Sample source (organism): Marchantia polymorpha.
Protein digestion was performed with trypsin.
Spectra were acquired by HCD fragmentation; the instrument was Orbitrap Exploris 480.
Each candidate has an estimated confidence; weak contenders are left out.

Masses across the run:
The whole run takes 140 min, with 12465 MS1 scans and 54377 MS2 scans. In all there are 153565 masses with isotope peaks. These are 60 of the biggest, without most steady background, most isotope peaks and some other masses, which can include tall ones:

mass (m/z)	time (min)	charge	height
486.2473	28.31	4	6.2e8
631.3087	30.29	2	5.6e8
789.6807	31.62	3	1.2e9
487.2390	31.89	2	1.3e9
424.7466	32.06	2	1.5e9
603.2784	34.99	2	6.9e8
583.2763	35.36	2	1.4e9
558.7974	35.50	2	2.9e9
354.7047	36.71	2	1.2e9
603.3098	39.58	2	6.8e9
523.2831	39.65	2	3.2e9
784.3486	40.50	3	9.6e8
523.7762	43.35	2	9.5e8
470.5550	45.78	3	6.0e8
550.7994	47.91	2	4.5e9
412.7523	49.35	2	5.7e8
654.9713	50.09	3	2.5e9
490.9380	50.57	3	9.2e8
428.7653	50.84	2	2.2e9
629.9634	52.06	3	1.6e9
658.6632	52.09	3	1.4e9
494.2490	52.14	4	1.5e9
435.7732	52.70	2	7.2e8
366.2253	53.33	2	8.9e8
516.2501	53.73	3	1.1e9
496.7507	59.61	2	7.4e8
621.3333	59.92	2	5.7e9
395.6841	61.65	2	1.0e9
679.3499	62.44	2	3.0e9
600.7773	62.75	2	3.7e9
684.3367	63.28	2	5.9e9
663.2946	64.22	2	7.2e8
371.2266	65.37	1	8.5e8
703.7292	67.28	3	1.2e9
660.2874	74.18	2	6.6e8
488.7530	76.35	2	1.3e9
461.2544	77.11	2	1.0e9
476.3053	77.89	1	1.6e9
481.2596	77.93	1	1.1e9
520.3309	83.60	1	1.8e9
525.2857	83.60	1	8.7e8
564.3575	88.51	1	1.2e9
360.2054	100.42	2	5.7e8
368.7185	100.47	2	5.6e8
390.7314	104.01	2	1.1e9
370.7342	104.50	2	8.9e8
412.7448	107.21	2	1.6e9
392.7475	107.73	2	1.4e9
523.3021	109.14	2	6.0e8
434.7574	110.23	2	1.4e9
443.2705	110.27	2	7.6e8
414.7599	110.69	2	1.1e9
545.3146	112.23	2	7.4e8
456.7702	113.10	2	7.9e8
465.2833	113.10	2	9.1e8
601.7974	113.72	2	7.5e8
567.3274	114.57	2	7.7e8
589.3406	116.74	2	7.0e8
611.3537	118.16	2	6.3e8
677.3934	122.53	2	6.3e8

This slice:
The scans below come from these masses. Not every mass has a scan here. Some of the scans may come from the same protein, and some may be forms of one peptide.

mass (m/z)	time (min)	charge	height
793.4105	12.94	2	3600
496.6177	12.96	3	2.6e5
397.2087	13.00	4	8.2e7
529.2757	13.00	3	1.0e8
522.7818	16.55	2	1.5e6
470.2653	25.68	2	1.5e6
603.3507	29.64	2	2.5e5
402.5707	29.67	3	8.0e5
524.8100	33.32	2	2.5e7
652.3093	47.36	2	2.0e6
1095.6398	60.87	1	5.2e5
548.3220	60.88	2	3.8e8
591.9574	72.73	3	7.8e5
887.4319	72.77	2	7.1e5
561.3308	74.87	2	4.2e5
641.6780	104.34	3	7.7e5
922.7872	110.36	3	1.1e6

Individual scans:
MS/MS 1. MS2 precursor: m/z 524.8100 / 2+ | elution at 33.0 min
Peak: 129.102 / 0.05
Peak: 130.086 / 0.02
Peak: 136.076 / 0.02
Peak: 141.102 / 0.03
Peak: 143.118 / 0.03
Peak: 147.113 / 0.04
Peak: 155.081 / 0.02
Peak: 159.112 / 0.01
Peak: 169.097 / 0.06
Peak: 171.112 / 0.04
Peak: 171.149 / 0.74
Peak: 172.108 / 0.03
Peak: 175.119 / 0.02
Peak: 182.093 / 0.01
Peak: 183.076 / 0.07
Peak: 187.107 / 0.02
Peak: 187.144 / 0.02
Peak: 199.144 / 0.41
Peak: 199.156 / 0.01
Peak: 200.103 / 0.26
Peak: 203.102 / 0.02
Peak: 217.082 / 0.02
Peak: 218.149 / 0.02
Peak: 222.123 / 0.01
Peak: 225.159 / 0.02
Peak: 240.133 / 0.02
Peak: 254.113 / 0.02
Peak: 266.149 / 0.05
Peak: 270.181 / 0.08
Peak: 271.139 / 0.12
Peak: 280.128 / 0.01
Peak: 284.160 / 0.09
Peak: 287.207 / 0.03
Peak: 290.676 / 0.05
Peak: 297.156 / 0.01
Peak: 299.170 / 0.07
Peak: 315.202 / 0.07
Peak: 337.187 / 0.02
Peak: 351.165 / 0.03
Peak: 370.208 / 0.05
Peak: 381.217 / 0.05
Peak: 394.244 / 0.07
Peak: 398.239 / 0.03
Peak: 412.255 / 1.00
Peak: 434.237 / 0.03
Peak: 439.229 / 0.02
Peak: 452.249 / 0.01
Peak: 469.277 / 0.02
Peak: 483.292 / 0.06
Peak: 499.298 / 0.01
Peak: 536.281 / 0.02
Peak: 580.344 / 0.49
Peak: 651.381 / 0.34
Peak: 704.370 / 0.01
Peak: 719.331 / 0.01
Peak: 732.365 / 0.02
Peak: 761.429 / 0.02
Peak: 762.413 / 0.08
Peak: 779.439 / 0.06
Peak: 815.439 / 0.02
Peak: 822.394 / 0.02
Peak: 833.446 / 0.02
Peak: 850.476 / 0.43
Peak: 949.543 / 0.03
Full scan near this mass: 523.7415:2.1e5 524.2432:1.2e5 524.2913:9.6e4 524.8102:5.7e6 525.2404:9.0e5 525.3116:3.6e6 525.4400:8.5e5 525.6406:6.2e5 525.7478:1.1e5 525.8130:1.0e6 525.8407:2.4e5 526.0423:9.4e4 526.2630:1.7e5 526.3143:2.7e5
Ion assignments:
m/z 147.113: y1 +K
m/z 218.149: y2 +A
m/z 315.202: y3 +P
m/z 412.255: y4 +P
m/z 483.292: y5 +A
m/z 580.344: y6 +P
m/z 290.676: y6(2+)
m/z 651.381: y7 +A
m/z 779.439: y8 +Q
m/z 850.476: y9 +A
m/z 949.543: y10 +V
m/z 199.144: b2 +VV
m/z 270.181: b3 +A
m/z 398.239: b4 +Q
m/z 469.277: b5 +A
m/z 129.102: y1-18
m/z 130.086: y1-17
m/z 394.244: y4-18
m/z 762.413: y8-17
m/z 833.446: y9-17
m/z 452.249: b5-17
m/z 171.149: a2
m/z 141.102: internal-AP-28
m/z 143.118: internal-VA-28
m/z 169.097: internal-AP
m/z 171.112: internal-VA
m/z 172.108: internal-AQ-28
m/z 200.103: internal-AQ
m/z 240.133: internal-APA
m/z 266.149: internal-PAP
m/z 271.139: internal-AQA
m/z 297.156: internal-QAP
m/z 299.170: internal-VAQ
m/z 337.187: internal-APAP
m/z 370.208: internal-VAQA
m/z 434.237: internal-PAPPA
Putative IDs:
1. VVAQAPAPPAK [secure]
From: Eukaryotic translation initiation factor 5B (AXG93_4242s1090, A0A176VVP8)

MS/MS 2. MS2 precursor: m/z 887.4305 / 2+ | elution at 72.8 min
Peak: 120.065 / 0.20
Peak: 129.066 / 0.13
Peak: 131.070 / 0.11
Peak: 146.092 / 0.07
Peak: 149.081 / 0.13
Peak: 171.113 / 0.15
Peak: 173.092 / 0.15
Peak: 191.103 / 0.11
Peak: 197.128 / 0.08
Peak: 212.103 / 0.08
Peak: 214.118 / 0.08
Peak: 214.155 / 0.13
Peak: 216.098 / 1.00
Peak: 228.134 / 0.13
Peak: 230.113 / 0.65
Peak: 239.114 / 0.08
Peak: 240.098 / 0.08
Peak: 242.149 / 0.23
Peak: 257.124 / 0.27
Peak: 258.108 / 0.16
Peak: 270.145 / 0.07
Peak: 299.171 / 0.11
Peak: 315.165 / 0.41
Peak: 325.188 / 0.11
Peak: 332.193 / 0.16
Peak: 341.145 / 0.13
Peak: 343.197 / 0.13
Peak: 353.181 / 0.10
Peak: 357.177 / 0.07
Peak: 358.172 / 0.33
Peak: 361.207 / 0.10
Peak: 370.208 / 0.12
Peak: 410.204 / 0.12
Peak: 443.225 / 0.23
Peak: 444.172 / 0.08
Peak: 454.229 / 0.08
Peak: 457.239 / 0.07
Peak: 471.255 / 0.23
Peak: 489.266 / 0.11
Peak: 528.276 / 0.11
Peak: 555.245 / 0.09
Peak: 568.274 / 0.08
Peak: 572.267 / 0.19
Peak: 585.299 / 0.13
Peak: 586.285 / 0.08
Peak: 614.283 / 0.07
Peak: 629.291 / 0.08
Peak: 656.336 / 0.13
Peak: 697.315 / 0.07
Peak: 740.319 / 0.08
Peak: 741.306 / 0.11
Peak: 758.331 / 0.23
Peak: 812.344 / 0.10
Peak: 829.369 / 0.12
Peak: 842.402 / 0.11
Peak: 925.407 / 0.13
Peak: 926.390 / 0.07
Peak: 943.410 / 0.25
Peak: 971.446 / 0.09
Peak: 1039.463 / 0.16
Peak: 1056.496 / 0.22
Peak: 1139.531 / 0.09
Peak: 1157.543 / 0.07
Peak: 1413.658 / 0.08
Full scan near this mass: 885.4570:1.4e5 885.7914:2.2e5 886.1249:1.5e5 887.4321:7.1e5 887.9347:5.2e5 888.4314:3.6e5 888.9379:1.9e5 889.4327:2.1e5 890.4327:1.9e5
Ion assignments:
m/z 120.065: y1 +T
m/z 191.103: y2 +A
m/z 361.207: y4 +IG
m/z 489.266: y5 +Q
m/z 216.098: b2 +TN
m/z 315.165: b3 +V
m/z 443.225: b4 +Q
m/z 572.267: b5 +E
m/z 629.291: b6 +G
m/z 758.331: b7 +E
m/z 829.369: b8 +A
m/z 943.410: b10 +GG
m/z 1056.496: b11 +I
m/z 1157.543: b12 +T
m/z 1413.658: b14 +QQ
m/z 173.092: y2-18
m/z 230.113: y3-18
m/z 343.197: y4-18
m/z 471.255: y5-18
m/z 555.245: b5-17
m/z 740.319: b7-18
m/z 741.306: b7-17
m/z 812.344: b8-17
m/z 925.407: b10-18
m/z 926.390: b10-17
m/z 1039.463: b11-17
m/z 1139.531: b12-18
m/z 129.066: internal-AG
m/z 171.113: internal-GI
m/z 214.118: internal-NV
m/z 214.155: internal-QI-28
m/z 228.134: internal-VQ
m/z 240.098: internal-QE-18
m/z 242.149: internal-QI
m/z 257.124: internal-QQ
m/z 258.108: internal-QE
m/z 299.171: internal-QIG
m/z 357.177: internal-VQE
m/z 358.172: internal-TQQ
m/z 370.208: internal-QQI
m/z 444.172: internal-QEGE
Putative IDs:
1. TNVQEGEAGGITQQIGAT [secure]
From: Eukaryotic translation initiation factor 5B (AXG93_4242s1090, A0A176VVP8)

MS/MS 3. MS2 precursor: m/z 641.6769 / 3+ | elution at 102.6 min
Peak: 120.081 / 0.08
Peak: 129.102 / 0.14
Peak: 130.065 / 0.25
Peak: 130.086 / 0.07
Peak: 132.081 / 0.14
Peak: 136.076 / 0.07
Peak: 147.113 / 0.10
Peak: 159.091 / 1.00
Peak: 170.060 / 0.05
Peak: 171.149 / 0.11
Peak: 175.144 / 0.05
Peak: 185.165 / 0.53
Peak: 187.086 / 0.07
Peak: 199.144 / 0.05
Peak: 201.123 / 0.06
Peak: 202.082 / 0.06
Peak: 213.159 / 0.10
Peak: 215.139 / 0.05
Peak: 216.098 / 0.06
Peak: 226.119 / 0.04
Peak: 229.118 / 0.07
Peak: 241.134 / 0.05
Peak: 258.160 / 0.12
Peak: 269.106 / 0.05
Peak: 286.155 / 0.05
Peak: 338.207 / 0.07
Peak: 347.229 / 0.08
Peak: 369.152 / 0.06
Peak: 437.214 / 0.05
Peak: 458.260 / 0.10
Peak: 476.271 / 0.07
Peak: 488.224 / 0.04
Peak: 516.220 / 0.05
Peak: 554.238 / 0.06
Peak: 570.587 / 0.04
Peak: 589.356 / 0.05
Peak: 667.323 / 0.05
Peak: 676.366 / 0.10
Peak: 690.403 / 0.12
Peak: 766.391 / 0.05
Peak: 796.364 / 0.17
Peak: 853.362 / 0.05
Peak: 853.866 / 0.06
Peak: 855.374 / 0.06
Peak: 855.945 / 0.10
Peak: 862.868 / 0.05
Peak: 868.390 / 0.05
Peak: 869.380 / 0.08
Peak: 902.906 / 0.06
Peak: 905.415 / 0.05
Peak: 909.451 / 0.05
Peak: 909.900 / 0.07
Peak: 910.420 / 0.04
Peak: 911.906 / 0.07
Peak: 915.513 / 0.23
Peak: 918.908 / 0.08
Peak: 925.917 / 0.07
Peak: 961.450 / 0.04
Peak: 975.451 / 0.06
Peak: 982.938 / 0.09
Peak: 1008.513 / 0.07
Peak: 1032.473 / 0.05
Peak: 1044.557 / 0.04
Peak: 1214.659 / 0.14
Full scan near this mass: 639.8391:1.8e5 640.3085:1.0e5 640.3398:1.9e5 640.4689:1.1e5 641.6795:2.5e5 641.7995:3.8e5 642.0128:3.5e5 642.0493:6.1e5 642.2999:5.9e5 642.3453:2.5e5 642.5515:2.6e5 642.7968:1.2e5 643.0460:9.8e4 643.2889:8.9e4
Ion assignments:
m/z 147.113: y1 +K
m/z 347.229: y3 +SL
m/z 476.271: y4 +E
m/z 589.356: y5 +I
m/z 690.403: y6 +T
m/z 915.513: y8 +PQ
m/z 458.260: y8(2+)
m/z 1044.557: y9 +E
m/z 1214.659: y11 +GL
m/z 676.366: y12(2+) +H
m/z 855.945: y15(2+) +DIM
m/z 213.159: b2 +VI
m/z 766.391: b7
m/z 1008.513: b9 +LE
m/z 129.102: y1-18
m/z 130.086: y1-17
m/z 185.165: a2
m/z 437.214: internal-HGLE
Putative IDs:
1. VIDIMHGLEPQTIESLK [secure]
From: Eukaryotic translation initiation factor 5B (AXG93_4242s1090, A0A176VVP8)

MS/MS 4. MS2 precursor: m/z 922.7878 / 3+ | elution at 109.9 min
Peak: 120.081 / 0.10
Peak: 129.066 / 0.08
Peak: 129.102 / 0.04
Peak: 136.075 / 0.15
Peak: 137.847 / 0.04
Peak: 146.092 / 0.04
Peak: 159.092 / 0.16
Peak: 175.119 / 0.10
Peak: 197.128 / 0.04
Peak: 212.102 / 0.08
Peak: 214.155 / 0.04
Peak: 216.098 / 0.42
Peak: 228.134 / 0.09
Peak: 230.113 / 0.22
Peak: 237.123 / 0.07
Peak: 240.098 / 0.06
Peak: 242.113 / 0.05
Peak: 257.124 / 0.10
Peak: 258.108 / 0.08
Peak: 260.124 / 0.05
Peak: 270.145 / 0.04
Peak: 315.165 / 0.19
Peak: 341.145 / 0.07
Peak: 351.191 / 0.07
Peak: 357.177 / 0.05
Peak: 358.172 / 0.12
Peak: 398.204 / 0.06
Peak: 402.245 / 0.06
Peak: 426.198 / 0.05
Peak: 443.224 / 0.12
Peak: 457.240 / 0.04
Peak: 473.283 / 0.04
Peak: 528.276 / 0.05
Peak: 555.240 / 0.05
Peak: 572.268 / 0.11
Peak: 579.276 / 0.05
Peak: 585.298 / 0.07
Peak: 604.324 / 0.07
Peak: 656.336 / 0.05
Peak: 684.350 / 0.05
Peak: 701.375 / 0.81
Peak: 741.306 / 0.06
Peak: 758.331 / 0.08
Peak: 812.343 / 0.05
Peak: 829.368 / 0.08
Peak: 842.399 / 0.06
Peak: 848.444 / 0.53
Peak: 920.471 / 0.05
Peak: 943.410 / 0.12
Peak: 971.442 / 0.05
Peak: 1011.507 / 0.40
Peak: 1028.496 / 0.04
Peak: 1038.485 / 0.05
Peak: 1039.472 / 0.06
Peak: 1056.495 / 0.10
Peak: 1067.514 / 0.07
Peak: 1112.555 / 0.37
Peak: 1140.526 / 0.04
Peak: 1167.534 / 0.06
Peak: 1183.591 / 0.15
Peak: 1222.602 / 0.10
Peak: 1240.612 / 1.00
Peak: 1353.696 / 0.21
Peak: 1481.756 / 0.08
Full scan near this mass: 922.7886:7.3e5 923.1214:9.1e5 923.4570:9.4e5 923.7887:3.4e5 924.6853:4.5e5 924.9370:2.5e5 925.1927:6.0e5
Relative to scan 2, this peptide measures about 992.50 Da heavier. Recurring here: that scan's b2, b3, b4, b5, b7, b8, b10 and b11. Shifted by that mass: scan 2's y1 to 1112.555 (y9 here), y2 to 1183.591 (y10 here), y4 to 1353.696 (y12 here), y5 to 1481.756 (y13 here).
Ion assignments:
m/z 175.119: y1 +R
m/z 402.245: y3 +NI
m/z 473.283: y4 +A
m/z 604.324: y5 +M
m/z 701.375: y6 +P
m/z 351.191: y6(2+)
m/z 848.444: y7 +F
m/z 1011.507: y8 +Y
m/z 1112.555: y9 +T
m/z 1183.591: y10 +A
m/z 1240.612: y11 +G
m/z 1353.696: y12 +I
m/z 1481.756: y13 +Q
m/z 216.098: b2 +TN
m/z 315.165: b3 +V
m/z 443.224: b4 +Q
m/z 572.268: b5 +E
m/z 758.331: b7 +GE
m/z 829.368: b8 +A
m/z 943.410: b10 +GG
m/z 1056.495: b11 +I
m/z 684.350: y6-17
m/z 1222.602: y11-18
m/z 426.198: b4-17
m/z 555.240: b5-17
m/z 741.306: b7-17
m/z 812.343: b8-17
m/z 1038.485: b11-18
m/z 1039.472: b11-17
m/z 1028.496: a11
m/z 129.066: internal-AG
m/z 212.102: internal-TQ-18
m/z 228.134: internal-VQ
m/z 230.113: internal-TQ
m/z 240.098: internal-QE-18
m/z 257.124: internal-QQ
m/z 258.108: internal-QE
m/z 357.177: internal-VQE
m/z 358.172: internal-TQQ
m/z 120.081: immonium F
m/z 136.075: immonium Y
Putative IDs:
1. TNVQEGEAGGITQQIGATYFPMANIR [secure]
From: Eukaryotic translation initiation factor 5B (AXG93_4242s1090, A0A176VVP8)

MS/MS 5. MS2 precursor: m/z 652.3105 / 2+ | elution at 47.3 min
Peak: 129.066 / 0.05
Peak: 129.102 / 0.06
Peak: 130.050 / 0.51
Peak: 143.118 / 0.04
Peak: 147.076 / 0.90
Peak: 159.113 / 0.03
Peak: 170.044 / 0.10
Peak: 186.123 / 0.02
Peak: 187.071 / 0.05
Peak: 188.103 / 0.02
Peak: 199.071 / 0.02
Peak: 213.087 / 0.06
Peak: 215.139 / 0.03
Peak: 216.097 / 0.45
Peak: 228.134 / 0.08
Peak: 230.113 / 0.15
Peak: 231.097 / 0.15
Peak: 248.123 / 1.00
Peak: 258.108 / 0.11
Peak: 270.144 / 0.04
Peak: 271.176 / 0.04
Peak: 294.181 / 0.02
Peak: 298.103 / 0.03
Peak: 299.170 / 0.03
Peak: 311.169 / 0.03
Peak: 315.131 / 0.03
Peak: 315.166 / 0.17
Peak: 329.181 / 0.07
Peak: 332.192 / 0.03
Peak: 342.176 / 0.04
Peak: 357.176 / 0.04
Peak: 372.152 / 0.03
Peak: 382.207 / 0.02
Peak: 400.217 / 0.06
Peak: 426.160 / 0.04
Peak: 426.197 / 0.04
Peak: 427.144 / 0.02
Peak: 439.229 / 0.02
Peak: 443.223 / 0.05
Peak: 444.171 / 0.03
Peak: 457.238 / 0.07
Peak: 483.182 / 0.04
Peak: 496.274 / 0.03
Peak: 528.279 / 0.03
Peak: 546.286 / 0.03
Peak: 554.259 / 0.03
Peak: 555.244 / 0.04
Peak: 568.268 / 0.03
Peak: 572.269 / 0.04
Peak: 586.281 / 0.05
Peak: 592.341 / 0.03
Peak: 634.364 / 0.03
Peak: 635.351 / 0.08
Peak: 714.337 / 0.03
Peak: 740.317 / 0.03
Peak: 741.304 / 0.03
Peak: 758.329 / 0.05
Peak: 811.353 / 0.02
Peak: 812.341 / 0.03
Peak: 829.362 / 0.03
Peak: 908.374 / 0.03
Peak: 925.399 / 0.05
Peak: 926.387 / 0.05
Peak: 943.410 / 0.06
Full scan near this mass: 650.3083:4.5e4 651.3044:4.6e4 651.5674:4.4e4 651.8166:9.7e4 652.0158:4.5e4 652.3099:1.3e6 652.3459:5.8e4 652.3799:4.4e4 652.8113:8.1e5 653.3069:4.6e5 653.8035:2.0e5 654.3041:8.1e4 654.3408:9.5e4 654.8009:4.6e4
Compared with scan 2, this peptide measures about 470.24 Da lighter. The peaks in common include scan 2's b2, b3, b4, b5, b7, b8 and b10.
Ion assignments:
m/z 147.076: y1 +Q
m/z 248.123: y2 +T
m/z 546.286: y6
m/z 216.097: b2 +TN
m/z 315.166: b3 +V
m/z 443.223: b4 +Q
m/z 572.269: b5 +E
m/z 758.329: b7 +GE
m/z 829.362: b8 +A
m/z 943.410: b10 +GG
m/z 129.066: y1-18
m/z 130.050: y1-17
m/z 230.113: y2-18
m/z 231.097: y2-17
m/z 400.217: y4-18
m/z 457.238: y5-18
m/z 528.279: y6-18
m/z 714.337: y8-18
m/z 199.071: b2-17
m/z 426.197: b4-17
m/z 554.259: b5-18
m/z 555.244: b5-17
m/z 740.317: b7-18
m/z 741.304: b7-17
m/z 811.353: b8-18
m/z 812.341: b8-17
m/z 925.399: b10-18
m/z 926.387: b10-17
m/z 188.103: a2
m/z 187.071: internal-EG
m/z 215.139: internal-IT
m/z 228.134: internal-VQ
m/z 258.108: internal-QE
m/z 299.170: internal-AGGI
m/z 315.131: internal-QEG
m/z 329.181: internal-GGIT
m/z 342.176: internal-NVQ
m/z 357.176: internal-VQE
m/z 444.171: internal-QEGE
Putative IDs:
1. TNVQEGEAGGITQ [secure]
From: Eukaryotic translation initiation factor 5B (AXG93_4242s1090, A0A176VVP8)

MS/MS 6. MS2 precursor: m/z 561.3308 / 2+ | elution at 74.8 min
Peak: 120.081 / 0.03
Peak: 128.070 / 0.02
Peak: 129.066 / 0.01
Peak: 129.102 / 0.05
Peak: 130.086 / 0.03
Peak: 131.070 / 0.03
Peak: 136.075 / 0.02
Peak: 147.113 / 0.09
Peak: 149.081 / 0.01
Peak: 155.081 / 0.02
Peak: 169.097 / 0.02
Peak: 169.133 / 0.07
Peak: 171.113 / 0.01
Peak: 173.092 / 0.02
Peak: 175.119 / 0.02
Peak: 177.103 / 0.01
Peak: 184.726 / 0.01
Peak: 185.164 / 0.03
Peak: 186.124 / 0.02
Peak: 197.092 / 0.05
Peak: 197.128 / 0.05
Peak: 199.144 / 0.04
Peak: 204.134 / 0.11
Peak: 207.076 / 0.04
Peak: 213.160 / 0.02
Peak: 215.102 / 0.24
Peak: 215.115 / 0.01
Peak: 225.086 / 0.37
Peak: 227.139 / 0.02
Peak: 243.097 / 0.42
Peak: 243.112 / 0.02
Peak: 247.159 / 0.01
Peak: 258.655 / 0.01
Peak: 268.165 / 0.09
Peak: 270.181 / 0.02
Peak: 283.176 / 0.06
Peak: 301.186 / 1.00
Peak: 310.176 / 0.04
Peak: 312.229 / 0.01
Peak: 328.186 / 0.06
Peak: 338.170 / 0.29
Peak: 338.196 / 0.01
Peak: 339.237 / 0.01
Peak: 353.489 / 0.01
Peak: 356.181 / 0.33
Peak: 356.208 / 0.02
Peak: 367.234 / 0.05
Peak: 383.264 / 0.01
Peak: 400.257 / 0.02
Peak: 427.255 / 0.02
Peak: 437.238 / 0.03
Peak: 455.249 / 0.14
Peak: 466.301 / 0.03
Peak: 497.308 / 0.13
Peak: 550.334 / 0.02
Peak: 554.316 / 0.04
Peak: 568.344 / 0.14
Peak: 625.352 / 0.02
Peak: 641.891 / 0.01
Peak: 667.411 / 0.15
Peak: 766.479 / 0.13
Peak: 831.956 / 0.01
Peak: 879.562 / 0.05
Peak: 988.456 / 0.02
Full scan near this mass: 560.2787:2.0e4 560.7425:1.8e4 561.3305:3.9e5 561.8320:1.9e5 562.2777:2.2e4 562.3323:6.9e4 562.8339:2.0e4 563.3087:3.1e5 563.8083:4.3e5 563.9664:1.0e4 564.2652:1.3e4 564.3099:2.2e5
Ion assignments:
m/z 147.113: y1 +K
m/z 204.134: y2 +G
m/z 301.186: y3 +P
m/z 400.257: y4 +V
m/z 497.308: y5 +P
m/z 568.344: y6 +A
m/z 667.411: y7 +V
m/z 766.479: y8 +V
m/z 879.562: y9 +L
m/z 243.097: b2 +(+26)-ES
m/z 356.181: b3 +L
m/z 455.249: b4 +V
m/z 554.316: b5 +V
m/z 625.352: b6 +A
m/z 129.102: y1-18
m/z 130.086: y1-17
m/z 186.124: y2-18
m/z 283.176: y3-18
m/z 225.086: b2-18
m/z 338.170: b3-18
m/z 437.238: b4-18
m/z 128.070: a1
m/z 215.102: a2
m/z 328.186: a3
m/z 427.255: a4
m/z 155.081: internal-PG
m/z 169.097: internal-AP
m/z 169.133: internal-PV-28
m/z 171.113: internal-VA
m/z 185.164: internal-LV-28
m/z 197.128: internal-PV
m/z 199.144: internal-VV
m/z 213.160: internal-LV
m/z 268.165: internal-VAP
m/z 270.181: internal-VVA
m/z 312.229: internal-LVV
m/z 367.234: internal-VVAP
m/z 383.264: internal-LVVA
Putative IDs:
1. (+26)-ESLVVAPVPGK [probable]
From: Eukaryotic translation initiation factor 5B (AXG93_4242s1090, A0A176VVP8)

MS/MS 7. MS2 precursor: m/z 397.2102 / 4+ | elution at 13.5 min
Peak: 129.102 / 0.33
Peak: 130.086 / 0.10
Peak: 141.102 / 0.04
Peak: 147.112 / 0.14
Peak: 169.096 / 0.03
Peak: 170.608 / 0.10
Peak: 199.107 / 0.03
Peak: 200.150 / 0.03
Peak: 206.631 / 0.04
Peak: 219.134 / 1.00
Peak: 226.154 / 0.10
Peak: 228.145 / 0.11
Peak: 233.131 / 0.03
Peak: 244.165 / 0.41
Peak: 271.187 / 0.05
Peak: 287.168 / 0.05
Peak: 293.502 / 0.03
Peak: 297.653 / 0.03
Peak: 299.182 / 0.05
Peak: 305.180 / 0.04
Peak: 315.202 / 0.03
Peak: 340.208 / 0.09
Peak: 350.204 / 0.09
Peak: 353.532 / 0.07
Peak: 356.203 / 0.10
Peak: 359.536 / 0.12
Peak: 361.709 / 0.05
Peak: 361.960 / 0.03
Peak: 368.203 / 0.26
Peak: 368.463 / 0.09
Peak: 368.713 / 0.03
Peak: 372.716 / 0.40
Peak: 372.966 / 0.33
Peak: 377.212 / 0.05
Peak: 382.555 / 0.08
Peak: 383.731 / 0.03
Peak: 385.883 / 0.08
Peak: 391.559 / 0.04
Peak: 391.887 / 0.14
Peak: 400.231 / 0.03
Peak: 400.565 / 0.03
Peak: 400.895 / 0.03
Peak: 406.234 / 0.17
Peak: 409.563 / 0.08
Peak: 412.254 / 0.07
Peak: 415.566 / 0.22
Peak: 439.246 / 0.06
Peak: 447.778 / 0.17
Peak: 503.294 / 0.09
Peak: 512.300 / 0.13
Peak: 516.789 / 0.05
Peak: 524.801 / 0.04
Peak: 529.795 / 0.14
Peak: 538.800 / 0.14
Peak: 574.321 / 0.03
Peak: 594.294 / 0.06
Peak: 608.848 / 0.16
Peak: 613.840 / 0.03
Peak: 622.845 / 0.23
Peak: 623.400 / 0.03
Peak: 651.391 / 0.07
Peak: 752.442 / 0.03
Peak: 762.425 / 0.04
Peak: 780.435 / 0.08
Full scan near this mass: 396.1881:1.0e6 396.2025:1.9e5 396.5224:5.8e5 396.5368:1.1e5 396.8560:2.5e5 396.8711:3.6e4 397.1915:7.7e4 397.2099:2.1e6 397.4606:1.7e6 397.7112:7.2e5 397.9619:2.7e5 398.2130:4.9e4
Ion assignments:
m/z 147.112: y1 +K
m/z 244.165: y2 +P
m/z 315.202: y3 +A
m/z 412.254: y4 +P
m/z 206.631: y4(2+)
m/z 383.731: y7(2+) +RPT
m/z 447.778: y8(2+) +K
m/z 512.300: y9(2+) +E
m/z 228.145: b2 +RA
m/z 299.182: b3 +A
m/z 129.102: y1-18
m/z 130.086: y1-17
m/z 226.154: y2-18
m/z 503.294: y9-18(2+)
m/z 368.203: b4-98
m/z 233.131: b5-98(2+)
m/z 594.294: b6-98
m/z 297.653: b6-98(2+)
m/z 538.800: b10-98(2+)
m/z 622.845: b12-98(2+)
m/z 200.150: a2
m/z 271.187: a3
m/z 372.716: precursor-98(4+)
m/z 372.966: precursor-98(4+)+i
Putative IDs:
1. RAAS(ph)PEKRPTPAPK [secure]
From: Eukaryotic translation initiation factor 5B (AXG93_4242s1090, A0A176VVP8)

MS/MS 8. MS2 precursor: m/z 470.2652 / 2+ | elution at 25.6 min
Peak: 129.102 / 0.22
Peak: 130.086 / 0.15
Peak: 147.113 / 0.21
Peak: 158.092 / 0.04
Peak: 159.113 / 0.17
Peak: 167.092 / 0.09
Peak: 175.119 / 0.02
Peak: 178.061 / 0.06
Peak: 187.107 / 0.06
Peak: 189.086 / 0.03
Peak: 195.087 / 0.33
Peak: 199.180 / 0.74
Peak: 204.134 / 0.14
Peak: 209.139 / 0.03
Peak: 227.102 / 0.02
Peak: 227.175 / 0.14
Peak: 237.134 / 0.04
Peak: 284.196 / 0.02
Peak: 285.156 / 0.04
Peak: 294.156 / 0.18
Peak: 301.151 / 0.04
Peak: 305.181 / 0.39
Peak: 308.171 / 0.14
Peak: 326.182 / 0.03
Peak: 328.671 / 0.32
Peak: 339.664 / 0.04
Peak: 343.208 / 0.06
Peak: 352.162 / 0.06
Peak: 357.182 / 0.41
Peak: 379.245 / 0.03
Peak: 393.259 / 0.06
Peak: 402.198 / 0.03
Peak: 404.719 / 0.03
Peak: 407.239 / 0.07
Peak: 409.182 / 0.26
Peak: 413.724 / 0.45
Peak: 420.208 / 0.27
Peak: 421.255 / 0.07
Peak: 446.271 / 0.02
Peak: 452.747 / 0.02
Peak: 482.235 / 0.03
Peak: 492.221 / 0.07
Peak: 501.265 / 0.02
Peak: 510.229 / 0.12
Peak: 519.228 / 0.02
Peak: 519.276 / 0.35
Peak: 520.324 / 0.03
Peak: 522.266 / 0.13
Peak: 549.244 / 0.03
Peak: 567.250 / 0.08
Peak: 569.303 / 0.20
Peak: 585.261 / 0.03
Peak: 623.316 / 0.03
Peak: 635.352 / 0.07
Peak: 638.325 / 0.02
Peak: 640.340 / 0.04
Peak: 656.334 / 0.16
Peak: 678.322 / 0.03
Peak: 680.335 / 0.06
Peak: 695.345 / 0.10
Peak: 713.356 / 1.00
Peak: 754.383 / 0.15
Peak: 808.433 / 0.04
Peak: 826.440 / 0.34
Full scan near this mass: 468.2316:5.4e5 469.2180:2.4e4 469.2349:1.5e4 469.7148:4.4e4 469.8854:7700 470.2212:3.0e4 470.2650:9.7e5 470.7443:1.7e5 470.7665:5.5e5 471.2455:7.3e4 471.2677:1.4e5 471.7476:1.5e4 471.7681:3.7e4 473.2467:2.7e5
Ion assignments:
m/z 147.113: y1 +K
m/z 204.134: y2 +G
m/z 305.181: y3 +T
m/z 420.208: y4 +D
m/z 519.276: y5 +V
m/z 656.334: y6 +H
m/z 328.671: y6(2+)
m/z 713.356: y7 +G
m/z 357.182: y7(2+)
m/z 826.440: y8 +L
m/z 413.724: y8(2+)
m/z 227.175: b2 +IL
m/z 284.196: b3 +G
m/z 421.255: b4 +H
m/z 520.324: b5 +V
m/z 635.352: b6 +D
m/z 129.102: y1-18
m/z 130.086: y1-17
m/z 187.107: y2-17
m/z 402.198: y4-18
m/z 501.265: y5-18
m/z 638.325: y6-18
m/z 695.345: y7-18
m/z 808.433: y8-18
m/z 404.719: y8-18(2+)
m/z 199.180: a2
m/z 393.259: a4
m/z 167.092: internal-GH-28
m/z 195.087: internal-GH
m/z 209.139: internal-HV-28
m/z 237.134: internal-HV
m/z 294.156: internal-GHV
m/z 308.171: internal-LGH
m/z 352.162: internal-HVD
m/z 407.239: internal-LGHV
m/z 409.182: internal-GHVD
Putative IDs:
1. ILGHVDTGK [secure]
From: Eukaryotic translation initiation factor 5B (AXG93_4242s1090, A0A176VVP8)

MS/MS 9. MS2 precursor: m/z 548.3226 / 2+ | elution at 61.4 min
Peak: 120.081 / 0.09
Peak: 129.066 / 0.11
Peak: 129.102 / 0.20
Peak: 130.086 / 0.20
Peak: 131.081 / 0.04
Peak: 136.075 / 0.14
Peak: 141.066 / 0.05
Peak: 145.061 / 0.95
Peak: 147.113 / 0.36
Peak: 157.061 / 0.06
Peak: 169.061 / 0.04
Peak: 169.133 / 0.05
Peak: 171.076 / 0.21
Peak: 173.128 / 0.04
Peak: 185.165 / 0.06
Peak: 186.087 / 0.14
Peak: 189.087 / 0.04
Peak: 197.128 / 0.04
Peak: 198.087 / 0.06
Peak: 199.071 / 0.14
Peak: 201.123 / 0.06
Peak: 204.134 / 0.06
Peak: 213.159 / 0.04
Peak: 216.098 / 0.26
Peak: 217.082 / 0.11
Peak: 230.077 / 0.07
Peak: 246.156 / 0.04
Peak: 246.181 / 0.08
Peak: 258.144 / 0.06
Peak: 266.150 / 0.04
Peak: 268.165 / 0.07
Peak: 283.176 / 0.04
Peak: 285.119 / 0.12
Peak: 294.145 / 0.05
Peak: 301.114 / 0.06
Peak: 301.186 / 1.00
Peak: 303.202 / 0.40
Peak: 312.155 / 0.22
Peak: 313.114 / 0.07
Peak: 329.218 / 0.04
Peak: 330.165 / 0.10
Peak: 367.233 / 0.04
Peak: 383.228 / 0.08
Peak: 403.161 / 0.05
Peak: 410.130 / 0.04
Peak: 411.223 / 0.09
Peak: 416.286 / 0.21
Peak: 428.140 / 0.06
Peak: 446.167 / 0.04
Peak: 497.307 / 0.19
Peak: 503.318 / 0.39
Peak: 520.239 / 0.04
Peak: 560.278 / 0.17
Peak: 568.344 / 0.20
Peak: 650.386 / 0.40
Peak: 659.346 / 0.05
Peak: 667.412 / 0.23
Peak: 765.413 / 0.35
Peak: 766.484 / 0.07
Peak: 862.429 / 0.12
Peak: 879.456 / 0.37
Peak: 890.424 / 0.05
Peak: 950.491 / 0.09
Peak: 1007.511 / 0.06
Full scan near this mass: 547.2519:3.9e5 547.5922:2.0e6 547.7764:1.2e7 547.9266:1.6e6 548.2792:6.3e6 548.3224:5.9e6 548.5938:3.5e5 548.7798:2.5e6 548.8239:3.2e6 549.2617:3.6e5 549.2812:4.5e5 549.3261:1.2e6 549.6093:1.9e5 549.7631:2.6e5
Relative to scan 6, this peptide measures about 26.02 Da lighter. The peaks in common include that scan's y1, y2, y3, y5, y6, y7 and y8. Moved by the same mass: scan 6's b2 to 217.082, b3 to 330.165.
Ion assignments:
m/z 147.113: y1 +K
m/z 204.134: y2 +G
m/z 301.186: y3 +P
m/z 497.307: y5 +PV
m/z 568.344: y6 +A
m/z 667.412: y7 +V
m/z 766.484: y8 +V
m/z 217.082: b2 +ES
m/z 330.165: b3 +L
m/z 129.102: y1-18
m/z 130.086: y1-17
m/z 283.176: y3-18
m/z 383.228: y4-17
m/z 650.386: y7-17
m/z 199.071: b2-18
m/z 312.155: b3-18
m/z 411.223: b4-18
m/z 189.087: a2
m/z 268.165: internal-VAP
m/z 367.233: internal-VVAP
Putative IDs:
1. ESLVVAPVPGK [secure]
From: Eukaryotic translation initiation factor 5B (AXG93_4242s1090, A0A176VVP8)
Likely co-fragmented peptide: SGANDFSLGVK (2+), giving b2 145.061, b3 216.098, y2 246.181, y3 303.202, y4 416.286, y5 503.318, y7 765.413, y8 879.456, y9 950.491, y10 1007.511

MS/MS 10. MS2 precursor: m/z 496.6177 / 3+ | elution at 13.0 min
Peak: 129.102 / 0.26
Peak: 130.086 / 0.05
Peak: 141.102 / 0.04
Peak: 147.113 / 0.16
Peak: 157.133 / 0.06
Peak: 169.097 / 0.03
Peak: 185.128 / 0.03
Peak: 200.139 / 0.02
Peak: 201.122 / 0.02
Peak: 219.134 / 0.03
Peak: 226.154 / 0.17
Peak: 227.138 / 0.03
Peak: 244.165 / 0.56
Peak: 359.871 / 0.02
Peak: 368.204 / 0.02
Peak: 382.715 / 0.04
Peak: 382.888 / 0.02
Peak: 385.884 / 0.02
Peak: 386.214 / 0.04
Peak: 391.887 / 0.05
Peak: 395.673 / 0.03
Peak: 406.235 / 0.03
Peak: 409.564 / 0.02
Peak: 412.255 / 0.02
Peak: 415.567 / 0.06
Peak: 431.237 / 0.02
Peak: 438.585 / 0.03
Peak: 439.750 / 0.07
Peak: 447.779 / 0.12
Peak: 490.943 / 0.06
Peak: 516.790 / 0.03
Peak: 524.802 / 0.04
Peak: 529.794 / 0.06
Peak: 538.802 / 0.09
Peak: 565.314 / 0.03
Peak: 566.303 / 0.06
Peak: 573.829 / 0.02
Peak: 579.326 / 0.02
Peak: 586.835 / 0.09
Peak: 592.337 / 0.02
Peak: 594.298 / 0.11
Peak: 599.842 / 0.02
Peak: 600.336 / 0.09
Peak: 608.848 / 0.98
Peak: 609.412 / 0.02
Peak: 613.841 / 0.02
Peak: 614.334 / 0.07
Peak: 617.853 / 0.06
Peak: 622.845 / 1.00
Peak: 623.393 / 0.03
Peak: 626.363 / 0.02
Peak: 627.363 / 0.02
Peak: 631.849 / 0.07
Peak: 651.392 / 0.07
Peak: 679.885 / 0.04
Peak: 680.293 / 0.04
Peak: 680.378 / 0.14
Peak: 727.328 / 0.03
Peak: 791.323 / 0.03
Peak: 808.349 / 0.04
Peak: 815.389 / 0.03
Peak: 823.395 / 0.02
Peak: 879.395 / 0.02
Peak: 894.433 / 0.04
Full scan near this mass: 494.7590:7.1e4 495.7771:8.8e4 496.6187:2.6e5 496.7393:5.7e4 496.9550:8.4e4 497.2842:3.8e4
Ion assignments: none
Putative IDs: no peptide assigned

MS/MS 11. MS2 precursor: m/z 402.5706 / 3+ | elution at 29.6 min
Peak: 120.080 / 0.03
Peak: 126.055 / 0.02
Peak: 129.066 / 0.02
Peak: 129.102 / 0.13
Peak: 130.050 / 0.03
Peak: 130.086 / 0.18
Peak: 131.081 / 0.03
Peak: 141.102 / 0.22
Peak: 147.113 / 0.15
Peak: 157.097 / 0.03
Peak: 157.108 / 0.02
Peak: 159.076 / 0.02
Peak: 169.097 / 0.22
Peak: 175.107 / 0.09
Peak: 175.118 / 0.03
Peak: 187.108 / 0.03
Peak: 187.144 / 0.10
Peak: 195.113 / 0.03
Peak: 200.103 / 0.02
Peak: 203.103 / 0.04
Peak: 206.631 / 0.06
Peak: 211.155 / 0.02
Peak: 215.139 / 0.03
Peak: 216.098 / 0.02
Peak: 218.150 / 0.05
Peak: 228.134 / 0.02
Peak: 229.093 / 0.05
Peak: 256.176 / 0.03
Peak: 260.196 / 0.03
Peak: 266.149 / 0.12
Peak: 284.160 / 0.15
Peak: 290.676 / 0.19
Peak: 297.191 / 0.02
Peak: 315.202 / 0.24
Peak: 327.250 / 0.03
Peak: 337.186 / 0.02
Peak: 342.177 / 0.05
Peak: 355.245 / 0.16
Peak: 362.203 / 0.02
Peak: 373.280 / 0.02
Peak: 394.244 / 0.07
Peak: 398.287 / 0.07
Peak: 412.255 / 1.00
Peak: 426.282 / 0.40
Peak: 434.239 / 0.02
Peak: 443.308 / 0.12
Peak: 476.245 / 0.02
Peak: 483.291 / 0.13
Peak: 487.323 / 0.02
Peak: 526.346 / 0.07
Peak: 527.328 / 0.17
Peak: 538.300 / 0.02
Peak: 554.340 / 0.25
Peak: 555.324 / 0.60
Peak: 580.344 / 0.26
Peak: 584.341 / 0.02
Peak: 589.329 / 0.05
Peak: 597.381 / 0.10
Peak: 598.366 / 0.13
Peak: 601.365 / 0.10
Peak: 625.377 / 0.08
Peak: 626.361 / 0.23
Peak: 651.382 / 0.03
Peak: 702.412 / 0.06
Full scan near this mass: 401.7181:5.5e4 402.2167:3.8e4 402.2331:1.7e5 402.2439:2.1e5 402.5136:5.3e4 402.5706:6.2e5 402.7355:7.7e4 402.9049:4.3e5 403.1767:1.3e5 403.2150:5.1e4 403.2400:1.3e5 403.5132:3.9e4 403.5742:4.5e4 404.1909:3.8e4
Relative to scan 1, the neutral mass is about 157.08 Da heavier. The peaks in common include scan 1's y1, y2, y3, y4, y5, y6, y6(2+) and y7. Moved by the same mass: scan 1's b4 to 555.324 (b5 here), b5 to 626.361 (b6 here).
Ion assignments:
m/z 147.113: y1 +K
m/z 218.150: y2 +A
m/z 315.202: y3 +P
m/z 412.255: y4 +P
m/z 206.631: y4(2+)
m/z 483.291: y5 +A
m/z 580.344: y6 +P
m/z 290.676: y6(2+)
m/z 651.382: y7 +A
m/z 256.176: b2 +RV
m/z 355.245: b3 +V
m/z 426.282: b4 +A
m/z 555.324: b5 +Q(deam)
m/z 626.361: b6 +A
m/z 129.102: y1-18
m/z 130.086: y1-17
m/z 297.191: y3-18
m/z 394.244: y4-18
m/z 120.080: b2-17(2+)
m/z 538.300: b5-17
m/z 327.250: a3
m/z 398.287: a4
m/z 527.328: a5
m/z 598.366: a6
m/z 141.102: internal-AP-28
m/z 169.097: internal-AP
m/z 195.113: internal-PP
m/z 266.149: internal-PAP
m/z 337.186: internal-APAP
m/z 434.239: internal-PAPPA
Putative IDs:
1. RVVAQ(deam)APAPPAK [secure]
From: Eukaryotic translation initiation factor 5B (AXG93_4242s1090, A0A176VVP8)

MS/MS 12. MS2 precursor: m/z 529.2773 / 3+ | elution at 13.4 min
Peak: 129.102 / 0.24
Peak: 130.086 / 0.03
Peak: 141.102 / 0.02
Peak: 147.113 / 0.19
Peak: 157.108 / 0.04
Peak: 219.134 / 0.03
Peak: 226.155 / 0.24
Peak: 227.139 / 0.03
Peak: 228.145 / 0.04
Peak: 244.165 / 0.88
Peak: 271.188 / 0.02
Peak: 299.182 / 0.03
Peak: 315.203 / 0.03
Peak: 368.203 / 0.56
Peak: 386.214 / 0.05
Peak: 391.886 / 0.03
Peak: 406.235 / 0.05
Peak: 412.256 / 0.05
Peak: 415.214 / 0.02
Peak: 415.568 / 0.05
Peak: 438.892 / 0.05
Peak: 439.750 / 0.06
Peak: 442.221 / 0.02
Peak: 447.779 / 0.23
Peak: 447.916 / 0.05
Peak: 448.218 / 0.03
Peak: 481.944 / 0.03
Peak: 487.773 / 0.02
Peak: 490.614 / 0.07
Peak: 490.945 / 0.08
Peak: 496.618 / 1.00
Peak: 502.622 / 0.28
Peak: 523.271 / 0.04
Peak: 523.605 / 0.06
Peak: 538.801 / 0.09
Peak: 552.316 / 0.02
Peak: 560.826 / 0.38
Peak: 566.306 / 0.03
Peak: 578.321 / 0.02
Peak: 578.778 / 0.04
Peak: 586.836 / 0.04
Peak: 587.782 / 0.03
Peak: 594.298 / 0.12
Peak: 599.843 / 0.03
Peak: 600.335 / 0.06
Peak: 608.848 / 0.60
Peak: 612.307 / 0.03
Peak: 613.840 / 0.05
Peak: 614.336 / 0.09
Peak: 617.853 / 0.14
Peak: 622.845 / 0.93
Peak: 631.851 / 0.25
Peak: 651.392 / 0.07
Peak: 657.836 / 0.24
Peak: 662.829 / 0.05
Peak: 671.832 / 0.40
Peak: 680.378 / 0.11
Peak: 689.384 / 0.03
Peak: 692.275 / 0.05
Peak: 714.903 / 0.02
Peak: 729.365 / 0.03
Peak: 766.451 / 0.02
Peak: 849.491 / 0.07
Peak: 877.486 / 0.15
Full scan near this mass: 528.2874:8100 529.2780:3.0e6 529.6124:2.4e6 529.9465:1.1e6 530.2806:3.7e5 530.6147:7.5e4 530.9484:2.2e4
Same neutral mass as scan 7, in a different charge state and at about the same time. The peaks in common include scan 7's b2, b3, y1, y2, y3, y4 and y8(2+).
Ion assignments:
m/z 147.113: y1 +K
m/z 244.165: y2 +P
m/z 315.203: y3 +A
m/z 412.256: y4 +P
m/z 766.451: y7 +RPT
m/z 447.779: y8(2+) +K
m/z 560.826: y10(2+) +PE
m/z 228.145: b2 +RA
m/z 299.182: b3 +A
m/z 692.275: b6 +S(ph)PE
m/z 671.832: b12(2+)
m/z 129.102: y1-18
m/z 130.086: y1-17
m/z 226.155: y2-18
m/z 227.139: y2-17
m/z 552.316: y10-17(2+)
m/z 368.203: b4-98
m/z 594.298: b6-98
m/z 439.750: b8-98(2+)
m/z 538.801: b10-98(2+)
m/z 578.778: b10-18(2+)
m/z 622.845: b12-98(2+)
m/z 662.829: b12-18(2+)
m/z 271.188: a3
m/z 496.618: precursor-98(3+)
m/z 523.271: precursor-18(3+)
m/z 523.605: precursor-17(3+)
Putative IDs:
1. RAAS(ph)PEKRPTPAPK [secure]
From: Eukaryotic translation initiation factor 5B (AXG93_4242s1090, A0A176VVP8)

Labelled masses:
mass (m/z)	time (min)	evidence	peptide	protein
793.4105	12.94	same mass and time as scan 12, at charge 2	RAAS(ph)PEKRPTPAPK	Eukaryotic translation initiation factor 5B (A0A176VVP8)
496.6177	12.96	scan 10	unlabelled	-
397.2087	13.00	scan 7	RAAS(ph)PEKRPTPAPK	Eukaryotic translation initiation factor 5B (A0A176VVP8)
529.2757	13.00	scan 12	RAAS(ph)PEKRPTPAPK	Eukaryotic translation initiation factor 5B (A0A176VVP8)
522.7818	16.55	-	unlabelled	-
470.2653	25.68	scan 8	ILGHVDTGK	Eukaryotic translation initiation factor 5B (A0A176VVP8)
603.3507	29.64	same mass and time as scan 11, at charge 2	RVVAQ(deam)APAPPAK	Eukaryotic translation initiation factor 5B (A0A176VVP8)
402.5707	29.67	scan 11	RVVAQ(deam)APAPPAK	Eukaryotic translation initiation factor 5B (A0A176VVP8)
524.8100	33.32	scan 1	VVAQAPAPPAK	Eukaryotic translation initiation factor 5B (A0A176VVP8)
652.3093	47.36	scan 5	TNVQEGEAGGITQ	Eukaryotic translation initiation factor 5B (A0A176VVP8)
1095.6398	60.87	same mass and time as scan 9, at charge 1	ESLVVAPVPGK	Eukaryotic translation initiation factor 5B (A0A176VVP8)
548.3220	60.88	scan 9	ESLVVAPVPGK	Eukaryotic translation initiation factor 5B (A0A176VVP8)
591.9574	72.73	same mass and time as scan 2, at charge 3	TNVQEGEAGGITQQIGAT	Eukaryotic translation initiation factor 5B (A0A176VVP8)
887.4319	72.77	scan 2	TNVQEGEAGGITQQIGAT	Eukaryotic translation initiation factor 5B (A0A176VVP8)
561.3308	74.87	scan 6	(+26)-ESLVVAPVPGK	Eukaryotic translation initiation factor 5B (A0A176VVP8)
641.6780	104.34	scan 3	VIDIMHGLEPQTIESLK	Eukaryotic translation initiation factor 5B (A0A176VVP8)
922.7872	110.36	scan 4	TNVQEGEAGGITQQIGATYFPMANIR	Eukaryotic translation initiation factor 5B (A0A176VVP8)

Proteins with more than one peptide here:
- Scans 1, 2, 3, 4, 5, 6, 7, 8, 9, 11 and 12: 9 peptides of Eukaryotic translation initiation factor 5B (AXG93_4242s1090, A0A176VVP8). These scans cover residues 838-848, 852-877, 950-958, 968-993 and 1038-1054 of its 1601 residues.